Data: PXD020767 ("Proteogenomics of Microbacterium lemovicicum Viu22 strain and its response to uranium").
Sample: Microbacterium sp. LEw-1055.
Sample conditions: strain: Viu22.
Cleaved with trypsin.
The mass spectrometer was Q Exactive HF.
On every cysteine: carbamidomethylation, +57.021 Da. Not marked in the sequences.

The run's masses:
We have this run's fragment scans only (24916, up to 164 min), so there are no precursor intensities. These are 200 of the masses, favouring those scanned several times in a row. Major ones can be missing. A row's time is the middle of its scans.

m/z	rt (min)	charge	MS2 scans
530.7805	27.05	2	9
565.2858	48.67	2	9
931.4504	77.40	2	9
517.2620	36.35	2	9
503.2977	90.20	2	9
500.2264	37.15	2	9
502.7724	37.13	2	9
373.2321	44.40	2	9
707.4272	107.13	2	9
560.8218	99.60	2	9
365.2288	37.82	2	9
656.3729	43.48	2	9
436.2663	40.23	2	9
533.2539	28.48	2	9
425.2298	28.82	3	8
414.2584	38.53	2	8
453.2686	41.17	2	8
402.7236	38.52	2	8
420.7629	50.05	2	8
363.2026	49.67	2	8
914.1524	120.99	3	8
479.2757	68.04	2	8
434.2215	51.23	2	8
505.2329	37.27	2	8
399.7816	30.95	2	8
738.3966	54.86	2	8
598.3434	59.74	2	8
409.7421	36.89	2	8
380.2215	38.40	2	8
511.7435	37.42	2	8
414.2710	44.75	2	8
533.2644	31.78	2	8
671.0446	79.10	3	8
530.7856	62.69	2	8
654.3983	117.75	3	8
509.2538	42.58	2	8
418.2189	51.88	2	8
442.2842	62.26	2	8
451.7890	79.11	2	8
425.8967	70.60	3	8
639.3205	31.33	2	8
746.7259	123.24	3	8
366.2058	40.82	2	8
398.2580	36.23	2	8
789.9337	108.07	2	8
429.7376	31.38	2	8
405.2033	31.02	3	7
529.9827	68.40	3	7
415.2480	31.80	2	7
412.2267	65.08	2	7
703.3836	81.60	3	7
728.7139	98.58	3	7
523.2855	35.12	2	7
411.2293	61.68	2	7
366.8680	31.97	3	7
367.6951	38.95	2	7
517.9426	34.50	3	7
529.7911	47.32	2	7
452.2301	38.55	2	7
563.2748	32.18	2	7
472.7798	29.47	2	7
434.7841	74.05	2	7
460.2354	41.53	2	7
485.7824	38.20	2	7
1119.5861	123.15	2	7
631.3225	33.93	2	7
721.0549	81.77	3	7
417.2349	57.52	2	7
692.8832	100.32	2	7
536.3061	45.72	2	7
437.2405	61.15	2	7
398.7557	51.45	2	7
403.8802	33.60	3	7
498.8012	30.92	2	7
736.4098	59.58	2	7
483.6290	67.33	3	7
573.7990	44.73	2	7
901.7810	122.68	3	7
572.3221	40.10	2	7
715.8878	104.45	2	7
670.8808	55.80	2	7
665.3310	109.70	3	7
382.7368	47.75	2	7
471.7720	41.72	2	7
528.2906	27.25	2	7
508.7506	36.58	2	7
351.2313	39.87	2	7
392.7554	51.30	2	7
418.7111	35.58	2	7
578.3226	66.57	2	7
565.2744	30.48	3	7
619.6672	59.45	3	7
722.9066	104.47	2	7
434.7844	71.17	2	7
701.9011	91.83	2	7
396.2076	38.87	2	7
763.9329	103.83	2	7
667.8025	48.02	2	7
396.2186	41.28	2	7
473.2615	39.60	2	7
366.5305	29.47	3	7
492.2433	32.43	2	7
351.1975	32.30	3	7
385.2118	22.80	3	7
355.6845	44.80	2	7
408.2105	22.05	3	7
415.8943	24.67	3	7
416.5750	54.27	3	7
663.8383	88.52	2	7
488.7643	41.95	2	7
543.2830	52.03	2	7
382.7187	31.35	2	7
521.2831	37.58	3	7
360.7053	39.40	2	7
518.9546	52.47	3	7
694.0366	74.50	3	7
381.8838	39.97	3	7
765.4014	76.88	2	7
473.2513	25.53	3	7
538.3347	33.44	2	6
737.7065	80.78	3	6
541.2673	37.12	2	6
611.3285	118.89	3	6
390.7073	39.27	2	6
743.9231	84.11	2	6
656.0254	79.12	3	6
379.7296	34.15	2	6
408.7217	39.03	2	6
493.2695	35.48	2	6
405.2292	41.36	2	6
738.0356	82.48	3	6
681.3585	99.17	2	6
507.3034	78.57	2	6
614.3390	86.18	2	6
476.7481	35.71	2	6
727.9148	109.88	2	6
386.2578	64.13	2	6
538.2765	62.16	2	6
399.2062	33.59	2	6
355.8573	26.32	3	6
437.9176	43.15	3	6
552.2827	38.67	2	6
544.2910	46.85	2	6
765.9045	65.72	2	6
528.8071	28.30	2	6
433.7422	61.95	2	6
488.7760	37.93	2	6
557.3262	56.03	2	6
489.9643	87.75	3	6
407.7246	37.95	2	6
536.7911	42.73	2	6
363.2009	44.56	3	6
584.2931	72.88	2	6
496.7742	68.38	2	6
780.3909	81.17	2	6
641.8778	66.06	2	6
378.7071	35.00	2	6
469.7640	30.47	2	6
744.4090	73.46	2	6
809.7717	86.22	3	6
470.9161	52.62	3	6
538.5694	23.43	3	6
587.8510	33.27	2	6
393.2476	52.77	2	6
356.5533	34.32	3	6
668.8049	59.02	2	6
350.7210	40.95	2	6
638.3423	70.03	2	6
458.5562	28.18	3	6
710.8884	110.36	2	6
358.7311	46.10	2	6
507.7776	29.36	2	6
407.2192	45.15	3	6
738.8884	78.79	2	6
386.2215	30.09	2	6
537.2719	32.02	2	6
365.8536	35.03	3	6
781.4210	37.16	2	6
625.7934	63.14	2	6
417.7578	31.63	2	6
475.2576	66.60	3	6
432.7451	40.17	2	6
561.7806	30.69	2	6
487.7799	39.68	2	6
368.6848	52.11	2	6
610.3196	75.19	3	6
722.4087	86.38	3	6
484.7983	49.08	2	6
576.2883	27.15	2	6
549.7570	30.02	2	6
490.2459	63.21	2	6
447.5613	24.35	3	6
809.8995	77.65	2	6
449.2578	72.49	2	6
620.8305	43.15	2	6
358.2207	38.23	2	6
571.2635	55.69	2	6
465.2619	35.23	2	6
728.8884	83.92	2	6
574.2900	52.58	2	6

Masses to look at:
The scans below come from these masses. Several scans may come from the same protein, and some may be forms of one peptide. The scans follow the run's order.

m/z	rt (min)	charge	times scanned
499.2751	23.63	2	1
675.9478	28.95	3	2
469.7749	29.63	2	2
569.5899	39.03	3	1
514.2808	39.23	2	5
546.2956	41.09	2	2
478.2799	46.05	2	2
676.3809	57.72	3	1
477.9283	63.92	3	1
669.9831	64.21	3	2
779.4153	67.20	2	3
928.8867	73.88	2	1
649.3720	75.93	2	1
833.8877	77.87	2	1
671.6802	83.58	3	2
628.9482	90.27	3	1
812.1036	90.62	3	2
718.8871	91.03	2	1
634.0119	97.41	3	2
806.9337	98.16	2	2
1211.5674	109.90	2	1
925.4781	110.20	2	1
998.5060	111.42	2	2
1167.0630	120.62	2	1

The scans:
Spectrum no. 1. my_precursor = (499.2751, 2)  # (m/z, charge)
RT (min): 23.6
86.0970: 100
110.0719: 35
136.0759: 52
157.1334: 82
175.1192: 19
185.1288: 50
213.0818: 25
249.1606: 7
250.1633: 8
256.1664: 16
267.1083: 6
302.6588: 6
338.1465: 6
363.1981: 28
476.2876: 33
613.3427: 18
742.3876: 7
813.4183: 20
Ranking:
- ALAEHLSTR, 99%
Explained peaks: {"86.0970": "imm L/I", "110.0719": "imm H", "157.1334": "a2", "175.1192": "y1", "185.1288": "b2", "256.1664": "b3", "267.1083": "int EH", "338.1465": "int AEH", "363.1981": "y3", "476.2876": "y4", "613.3427": "y5", "742.3876": "y6", "813.4183": "y7"}

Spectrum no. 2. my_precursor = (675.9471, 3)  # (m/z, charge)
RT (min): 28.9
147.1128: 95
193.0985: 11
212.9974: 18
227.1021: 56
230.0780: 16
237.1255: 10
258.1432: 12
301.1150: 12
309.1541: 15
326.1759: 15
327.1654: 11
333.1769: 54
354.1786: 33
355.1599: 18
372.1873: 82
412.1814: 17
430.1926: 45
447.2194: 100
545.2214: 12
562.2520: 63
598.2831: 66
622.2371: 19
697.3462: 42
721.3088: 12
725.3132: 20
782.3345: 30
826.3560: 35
Ranking: unknown

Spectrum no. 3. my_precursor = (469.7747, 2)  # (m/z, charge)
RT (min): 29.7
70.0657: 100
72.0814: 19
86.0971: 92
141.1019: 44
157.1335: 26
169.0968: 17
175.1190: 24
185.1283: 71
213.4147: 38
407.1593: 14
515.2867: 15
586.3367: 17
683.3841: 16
Ranking:
- IAAPATAAPR, 99%
Explained peaks: {"70.0657": "imm P", "86.0971": "imm L/I", "141.1019": "int AP-CO", "157.1335": "a2", "169.0968": "int AP", "175.1190": "y1", "185.1283": "b2", "586.3367": "y6", "683.3841": "y7"}

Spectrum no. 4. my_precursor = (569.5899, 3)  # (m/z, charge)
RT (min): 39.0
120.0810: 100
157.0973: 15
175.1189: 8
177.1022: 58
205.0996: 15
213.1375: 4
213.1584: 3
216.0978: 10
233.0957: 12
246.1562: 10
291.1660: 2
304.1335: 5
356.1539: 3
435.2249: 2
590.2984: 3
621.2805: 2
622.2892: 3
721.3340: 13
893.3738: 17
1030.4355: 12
Ranking:
- GFNTASVHGDMSQEAR, 90%
Explained peaks: {"120.0810": "imm F", "175.1189": "y1", "177.1022": "a2", "205.0996": "b2", "216.0978": "int NT", "246.1562": "y2", "590.2984": "y5", "721.3340": "y6", "893.3738": "y8", "1030.4355": "y9"}

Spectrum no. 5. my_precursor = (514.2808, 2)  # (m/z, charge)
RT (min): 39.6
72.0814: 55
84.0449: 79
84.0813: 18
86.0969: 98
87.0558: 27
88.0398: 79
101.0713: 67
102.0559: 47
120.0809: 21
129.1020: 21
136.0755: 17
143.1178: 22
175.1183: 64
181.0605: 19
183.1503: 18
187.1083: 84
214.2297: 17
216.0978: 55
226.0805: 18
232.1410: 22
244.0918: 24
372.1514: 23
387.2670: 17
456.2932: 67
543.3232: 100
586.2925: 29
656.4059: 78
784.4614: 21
Ranking:
- NEQLSPIAR, 99%
Explained peaks: {"84.0449": "imm E-H2O", "86.0969": "imm L/I", "87.0558": "a1", "101.0713": "imm Q", "102.0559": "imm E", "175.1183": "y1", "216.0978": "a2", "226.0805": "b2-H2O", "244.0918": "b2", "372.1514": "b3", "456.2932": "y4", "543.3232": "y5", "656.4059": "y6", "784.4614": "y7"}

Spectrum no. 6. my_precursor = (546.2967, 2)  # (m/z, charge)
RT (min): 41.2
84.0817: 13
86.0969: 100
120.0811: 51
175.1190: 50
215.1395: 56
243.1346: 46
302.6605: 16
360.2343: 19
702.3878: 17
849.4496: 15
Ranking:
- LEFGVADGKR, 90%
From: Cold-shock protein (NS220_17430, A0A147ESF3, Microbacterium testaceum)
Explained peaks: {"84.0817": "imm K-NH3", "86.0969": "imm L/I", "120.0811": "imm F", "175.1190": "y1", "215.1395": "a2", "243.1346": "b2", "360.2343": "y3", "702.3878": "y7", "849.4496": "y8"}

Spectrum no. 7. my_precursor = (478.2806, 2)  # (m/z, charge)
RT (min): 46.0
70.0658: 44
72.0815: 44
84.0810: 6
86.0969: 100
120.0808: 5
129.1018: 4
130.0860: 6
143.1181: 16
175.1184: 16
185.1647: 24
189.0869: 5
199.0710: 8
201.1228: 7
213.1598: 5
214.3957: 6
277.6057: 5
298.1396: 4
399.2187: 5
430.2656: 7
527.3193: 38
Ranking: no peptide assigned

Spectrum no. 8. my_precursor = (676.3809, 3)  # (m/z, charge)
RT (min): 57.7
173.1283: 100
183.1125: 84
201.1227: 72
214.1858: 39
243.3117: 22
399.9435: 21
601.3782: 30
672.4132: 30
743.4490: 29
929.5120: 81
Ranking:
- VTVSGIDKQAVGEAAANIRK, 90%
Explained peaks: {"173.1283": "a2", "183.1125": "b2-H2O", "201.1227": "b2", "601.3782": "y5", "672.4132": "y6", "743.4490": "y7", "929.5120": "y9"}

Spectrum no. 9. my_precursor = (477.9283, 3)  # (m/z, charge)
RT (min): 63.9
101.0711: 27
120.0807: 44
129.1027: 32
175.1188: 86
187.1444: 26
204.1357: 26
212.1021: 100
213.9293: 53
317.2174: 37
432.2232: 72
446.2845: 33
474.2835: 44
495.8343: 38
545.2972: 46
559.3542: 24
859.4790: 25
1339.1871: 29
Ranking:
- RLGFLDGQIQER, 90%
Explained peaks: {"101.0711": "imm Q", "120.0807": "imm F", "175.1188": "y1", "432.2232": "y3", "446.2845": "a4", "474.2835": "b4", "545.2972": "y4"}

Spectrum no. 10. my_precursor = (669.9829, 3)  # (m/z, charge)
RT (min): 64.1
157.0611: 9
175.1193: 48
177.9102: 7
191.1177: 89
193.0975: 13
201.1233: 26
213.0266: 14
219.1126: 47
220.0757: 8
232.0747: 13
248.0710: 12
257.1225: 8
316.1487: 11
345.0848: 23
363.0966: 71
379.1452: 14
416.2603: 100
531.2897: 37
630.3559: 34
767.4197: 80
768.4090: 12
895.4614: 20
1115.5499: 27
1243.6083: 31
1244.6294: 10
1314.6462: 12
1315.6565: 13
Ranking:
- FACSDIAGAGYQHVDGAIR, 99%
Explained peaks: {"175.1193": "y1", "191.1177": "a2", "219.1126": "b2", "220.0757": "int CS-CO", "232.0747": "int AC", "248.0710": "int CS", "257.1225": "int AGAG", "316.1487": "int SDI", "345.0848": "int CSD-H2O", "363.0966": "int CSD", "379.1452": "b3", "416.2603": "y4", "531.2897": "y5", "630.3559": "y6", "767.4197": "y7", "895.4614": "y8", "1115.5499": "y10", "1243.6083": "y12", "1314.6462": "y13", "1315.6565": "y13 13C"}

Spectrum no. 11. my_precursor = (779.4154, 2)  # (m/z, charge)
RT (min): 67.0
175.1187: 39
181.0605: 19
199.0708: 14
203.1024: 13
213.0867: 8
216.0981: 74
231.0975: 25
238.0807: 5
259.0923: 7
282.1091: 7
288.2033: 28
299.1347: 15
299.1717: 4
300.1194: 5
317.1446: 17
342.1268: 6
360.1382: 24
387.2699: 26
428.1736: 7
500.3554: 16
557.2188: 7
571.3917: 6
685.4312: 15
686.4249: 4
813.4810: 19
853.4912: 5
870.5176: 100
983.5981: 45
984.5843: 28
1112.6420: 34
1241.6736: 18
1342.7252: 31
Ranking:
- SQTEELGQNALVIR, 99%
Explained peaks: {"175.1187": "y1", "199.0708": "b2-NH3", "203.1024": "int TE-CO", "213.0867": "int TE-H2O", "216.0981": "b2", "231.0975": "int TE", "259.0923": "int EE", "288.2033": "y2", "299.1347": "b3-H2O", "299.1717": "int LGQ", "300.1194": "b3-NH3", "317.1446": "b3", "342.1268": "int TEE-H2O", "360.1382": "int TEE", "387.2699": "y3", "428.1736": "b4-H2O", "500.3554": "y4", "557.2188": "b5-H2O", "571.3917": "y5", "685.4312": "y6", "813.4810": "y7", "853.4912": "y8-NH3", "870.5176": "y8", "983.5981": "y9", "1112.6420": "y10", "1241.6736": "y11", "1342.7252": "y12"}

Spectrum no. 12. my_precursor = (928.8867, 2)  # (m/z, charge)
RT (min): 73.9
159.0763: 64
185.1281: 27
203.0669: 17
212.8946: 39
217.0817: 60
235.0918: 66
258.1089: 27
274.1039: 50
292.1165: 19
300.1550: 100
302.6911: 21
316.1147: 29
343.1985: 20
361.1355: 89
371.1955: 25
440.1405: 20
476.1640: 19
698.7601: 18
Ranking:
- LADAVDEASEGSAFDSGTD, 90%
Explained peaks: {"159.0763": "int AS", "185.1281": "b2", "203.0669": "int DS", "217.0817": "y2-H2O", "235.0918": "y2", "258.1089": "int ADA", "274.1039": "y3-H2O", "292.1165": "y3", "300.1550": "b3", "316.1147": "int DEA", "343.1985": "a4", "361.1355": "y4-H2O", "371.1955": "b4", "476.1640": "y5-H2O"}

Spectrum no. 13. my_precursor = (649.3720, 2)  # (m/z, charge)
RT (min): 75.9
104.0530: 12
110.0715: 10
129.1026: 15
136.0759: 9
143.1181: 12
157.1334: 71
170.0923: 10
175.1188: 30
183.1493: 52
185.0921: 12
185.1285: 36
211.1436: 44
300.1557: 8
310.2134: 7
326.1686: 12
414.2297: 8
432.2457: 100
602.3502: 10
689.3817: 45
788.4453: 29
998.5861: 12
Ranking:
- ALDPLVSGIPSTK, 99%
Explained peaks: {"129.1026": "y1-H2O", "157.1334": "a2", "183.1493": "int PL-CO", "185.0921": "int PS", "185.1285": "b2", "211.1436": "int PL", "300.1557": "b3", "310.2134": "int PLV", "326.1686": "int LDP", "414.2297": "y4-H2O", "432.2457": "y4", "602.3502": "y6", "689.3817": "y7", "788.4453": "y8", "998.5861": "y10"}

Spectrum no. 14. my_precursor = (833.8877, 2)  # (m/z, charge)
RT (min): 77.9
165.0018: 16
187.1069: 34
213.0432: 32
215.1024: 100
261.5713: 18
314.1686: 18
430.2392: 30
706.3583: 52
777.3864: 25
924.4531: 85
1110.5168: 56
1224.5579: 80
Ranking:
- VDVENGEFAFETGPR, 99%
Explained peaks: {"187.1069": "a2", "215.1024": "b2", "314.1686": "b3", "430.2392": "y4", "777.3864": "y7", "924.4531": "y8", "1110.5168": "y10", "1224.5579": "y11"}

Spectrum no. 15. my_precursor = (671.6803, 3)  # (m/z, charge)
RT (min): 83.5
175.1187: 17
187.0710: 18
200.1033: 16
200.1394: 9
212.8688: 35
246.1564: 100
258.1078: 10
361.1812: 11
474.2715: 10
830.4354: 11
Ranking:
- QVLEGIAAGEGSAQEVIDAR, 90%
Explained peaks: {"175.1187": "y1", "187.0710": "int EG", "200.1033": "int AQ", "200.1394": "a2", "246.1564": "y2", "258.1078": "int QE", "361.1812": "y3", "474.2715": "y4", "830.4354": "y7"}

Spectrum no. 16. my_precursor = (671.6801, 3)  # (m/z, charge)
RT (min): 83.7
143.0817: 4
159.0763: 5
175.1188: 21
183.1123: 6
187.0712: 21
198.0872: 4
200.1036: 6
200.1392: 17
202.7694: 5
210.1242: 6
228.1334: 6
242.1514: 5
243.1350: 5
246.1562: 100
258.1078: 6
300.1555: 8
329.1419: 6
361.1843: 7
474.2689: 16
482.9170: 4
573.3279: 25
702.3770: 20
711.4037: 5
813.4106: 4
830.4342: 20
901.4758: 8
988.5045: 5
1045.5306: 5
Same precursor as scan 15 and at about the same time. Recurring here: scan 15's y1, y2, y3, y4 and y7.
Ranking:
- QVLEGIAAGEGSAQEVIDAR, 99%
Explained peaks: {"143.0817": "int AA", "159.0763": "int SA", "175.1188": "y1", "187.0712": "int EG", "200.1036": "int AQ", "200.1392": "a2", "210.1242": "b2-H2O", "228.1334": "b2", "242.1514": "int GIA", "243.1350": "int LE", "246.1562": "y2", "258.1078": "int QE", "300.1555": "int LEG", "361.1843": "y3", "474.2689": "y4", "573.3279": "y5", "702.3770": "y6", "711.4037": "b7", "813.4106": "y7-NH3", "830.4342": "y7", "901.4758": "y8", "988.5045": "y9", "1045.5306": "y10"}

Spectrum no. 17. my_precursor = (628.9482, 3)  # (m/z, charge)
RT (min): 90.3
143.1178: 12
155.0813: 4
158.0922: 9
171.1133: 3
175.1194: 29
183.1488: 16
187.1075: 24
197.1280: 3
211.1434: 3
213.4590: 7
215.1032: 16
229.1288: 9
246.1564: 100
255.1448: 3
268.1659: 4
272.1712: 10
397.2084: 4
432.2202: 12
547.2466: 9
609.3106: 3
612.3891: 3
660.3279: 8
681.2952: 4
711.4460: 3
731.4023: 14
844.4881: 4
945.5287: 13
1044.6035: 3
Ranking: unidentified

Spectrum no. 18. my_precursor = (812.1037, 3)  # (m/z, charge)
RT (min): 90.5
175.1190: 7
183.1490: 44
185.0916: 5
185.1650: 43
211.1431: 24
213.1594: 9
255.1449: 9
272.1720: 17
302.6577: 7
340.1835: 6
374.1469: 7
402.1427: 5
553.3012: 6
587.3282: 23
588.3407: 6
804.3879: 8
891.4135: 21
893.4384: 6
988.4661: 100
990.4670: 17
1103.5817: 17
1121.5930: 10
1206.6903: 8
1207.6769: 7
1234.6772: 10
Ranking:
- LVPLEGRPPSLSSLPSGCPFAPR, 90%
Explained peaks: {"175.1190": "y1", "183.1490": "int PL-CO", "185.0916": "int PS", "185.1650": "a2", "211.1431": "int PL", "213.1594": "b2", "255.1449": "y2-NH3", "272.1720": "y2", "340.1835": "int PLE", "402.1427": "int PSGC", "587.3282": "y5", "804.3879": "y7", "891.4135": "y8", "988.4661": "y9", "1121.5930": "b22-H2O^2"}

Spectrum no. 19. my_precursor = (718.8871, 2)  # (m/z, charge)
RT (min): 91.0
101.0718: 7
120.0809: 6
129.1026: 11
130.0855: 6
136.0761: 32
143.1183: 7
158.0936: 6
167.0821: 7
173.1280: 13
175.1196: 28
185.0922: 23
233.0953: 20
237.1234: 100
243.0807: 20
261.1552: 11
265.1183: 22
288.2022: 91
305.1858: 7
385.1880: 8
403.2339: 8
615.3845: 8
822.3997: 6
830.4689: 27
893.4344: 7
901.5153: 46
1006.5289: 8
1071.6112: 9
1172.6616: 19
Ranking:
- TYTGLASQLVDLR, 90%
Explained peaks: {"101.0718": "imm Q", "136.0761": "imm Y", "158.0936": "y1-NH3", "175.1196": "y1", "237.1234": "a2", "265.1183": "b2", "288.2022": "y2", "403.2339": "y3", "615.3845": "y5", "822.3997": "b8", "830.4689": "y7", "901.5153": "y8", "1071.6112": "y10", "1172.6616": "y11"}

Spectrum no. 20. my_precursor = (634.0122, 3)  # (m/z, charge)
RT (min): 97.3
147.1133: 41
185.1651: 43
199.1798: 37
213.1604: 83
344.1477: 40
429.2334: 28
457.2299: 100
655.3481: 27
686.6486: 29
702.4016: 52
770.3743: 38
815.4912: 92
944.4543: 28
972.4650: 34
Ranking:
- SRKPADDMAIIVEDLVK, 90%
From: Cold-shock protein (NS220_17430, A0A147ESF3, Microbacterium testaceum)
Explained peaks: {"147.1133": "y1", "185.1651": "int IV-CO", "213.1604": "int IV", "344.1477": "int VED", "457.2299": "int IVED", "655.3481": "b6", "702.4016": "y6", "770.3743": "b7", "815.4912": "y7", "972.4650": "b9"}

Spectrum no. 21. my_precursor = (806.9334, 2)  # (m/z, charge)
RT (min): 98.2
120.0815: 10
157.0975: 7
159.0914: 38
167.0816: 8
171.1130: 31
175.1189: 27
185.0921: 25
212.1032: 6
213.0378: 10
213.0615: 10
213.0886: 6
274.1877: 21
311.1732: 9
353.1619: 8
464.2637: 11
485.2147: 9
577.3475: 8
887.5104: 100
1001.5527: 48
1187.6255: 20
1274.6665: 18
Ranking:
- LGAPSWNPNVIAFAR, 99%
Explained peaks: {"120.0815": "imm F", "157.0975": "int PS-CO", "159.0914": "imm W", "167.0816": "int PS-H2O", "171.1130": "b2", "175.1189": "y1", "185.0921": "int PS", "212.1032": "int NP", "311.1732": "int PNV", "464.2637": "y4", "485.2147": "int PSWN", "577.3475": "y5", "887.5104": "y8", "1001.5527": "y9", "1187.6255": "y10", "1274.6665": "y11"}

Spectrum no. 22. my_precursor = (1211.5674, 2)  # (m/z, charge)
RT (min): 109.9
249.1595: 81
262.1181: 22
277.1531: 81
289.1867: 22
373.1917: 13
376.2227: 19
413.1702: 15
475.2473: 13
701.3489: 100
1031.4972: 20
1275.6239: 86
Ranking:
- YIVFNFDTM(+15.99)PFGATTPEADAAK, 90%
Explained peaks: {"249.1595": "a2", "262.1181": "int FN", "277.1531": "b2", "289.1867": "y3", "376.2227": "b3", "475.2473": "y5", "701.3489": "y7", "1031.4972": "y11", "1275.6239": "y13"}

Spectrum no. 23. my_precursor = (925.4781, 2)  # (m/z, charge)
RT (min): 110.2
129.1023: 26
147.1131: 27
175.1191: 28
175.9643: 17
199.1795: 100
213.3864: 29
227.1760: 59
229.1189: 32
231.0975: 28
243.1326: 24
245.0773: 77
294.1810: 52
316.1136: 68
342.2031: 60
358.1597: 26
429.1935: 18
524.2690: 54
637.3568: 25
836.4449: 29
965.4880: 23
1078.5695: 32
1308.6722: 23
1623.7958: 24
Ranking:
- ILDEATELEAQITEFK, 99%
Explained peaks: {"129.1023": "y1-H2O", "147.1131": "y1", "199.1795": "a2", "227.1760": "b2", "229.1189": "int LD", "231.0975": "int TE", "243.1326": "int EL", "245.0773": "int DE", "294.1810": "y2", "316.1136": "int DEA", "342.2031": "b3", "358.1597": "int LDE", "524.2690": "y4", "637.3568": "y5", "836.4449": "y7", "965.4880": "y8", "1078.5695": "y9", "1308.6722": "y11", "1623.7958": "y14"}

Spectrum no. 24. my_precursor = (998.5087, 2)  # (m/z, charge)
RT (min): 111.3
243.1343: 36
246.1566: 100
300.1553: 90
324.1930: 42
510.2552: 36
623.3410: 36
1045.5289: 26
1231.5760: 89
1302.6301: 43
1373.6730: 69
Ranking:
- (-17.03)-QVLEGIAAGEGSAQEVIDAR, 90%
Explained peaks: {"243.1343": "int LE", "246.1566": "y2", "300.1553": "int LEG", "324.1930": "b3", "510.2552": "b5", "623.3410": "b6", "1045.5289": "y10", "1302.6301": "y13", "1373.6730": "y14"}

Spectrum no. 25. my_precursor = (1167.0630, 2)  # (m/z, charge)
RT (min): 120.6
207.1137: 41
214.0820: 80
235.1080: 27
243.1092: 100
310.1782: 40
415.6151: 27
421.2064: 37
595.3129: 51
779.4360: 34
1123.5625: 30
Ranking:
- SFNQLGFEGMVAASDALGVEYK, 60%
Explained peaks: {"207.1137": "a2", "235.1080": "b2", "243.1092": "int NQ", "310.1782": "y2", "421.2064": "y3-H2O", "595.3129": "y5", "779.4360": "y7", "1123.5625": "y11"}

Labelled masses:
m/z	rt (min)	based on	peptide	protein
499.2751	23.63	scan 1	ALAEHLSTR	-
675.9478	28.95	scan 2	unassigned	-
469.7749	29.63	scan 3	IAAPATAAPR	-
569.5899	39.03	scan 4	GFNTASVHGDMSQEAR	-
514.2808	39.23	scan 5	NEQLSPIAR	-
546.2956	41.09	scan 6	LEFGVADGKR	Cold-shock protein (A0A147ESF3)
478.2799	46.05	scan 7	unassigned	-
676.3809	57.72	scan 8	VTVSGIDKQAVGEAAANIRK	-
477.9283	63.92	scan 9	RLGFLDGQIQER	-
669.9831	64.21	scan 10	FACSDIAGAGYQHVDGAIR	-
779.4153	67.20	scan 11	SQTEELGQNALVIR	-
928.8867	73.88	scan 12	LADAVDEASEGSAFDSGTD	-
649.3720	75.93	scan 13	ALDPLVSGIPSTK	-
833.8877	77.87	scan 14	VDVENGEFAFETGPR	-
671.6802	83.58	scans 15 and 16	QVLEGIAAGEGSAQEVIDAR	-
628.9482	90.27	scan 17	unassigned	-
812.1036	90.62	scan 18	LVPLEGRPPSLSSLPSGCPFAPR	-
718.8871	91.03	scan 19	TYTGLASQLVDLR	-
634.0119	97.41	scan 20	SRKPADDMAIIVEDLVK	Cold-shock protein (A0A147ESF3)
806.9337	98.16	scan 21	LGAPSWNPNVIAFAR	-
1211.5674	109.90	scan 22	YIVFNFDTM(+15.99)PFGATTPEADAAK	-
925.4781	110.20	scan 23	ILDEATELEAQITEFK	-
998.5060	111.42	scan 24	(-17.03)-QVLEGIAAGEGSAQEVIDAR	-
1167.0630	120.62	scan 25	SFNQLGFEGMVAASDALGVEYK (uncertain)	-

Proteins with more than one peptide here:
- Scans 6 and 20: 2 peptides of Cold-shock protein (NS220_17430, A0A147ESF3, Microbacterium testaceum). These scans cover residues 46-55 and 75-91 of its 127 residues.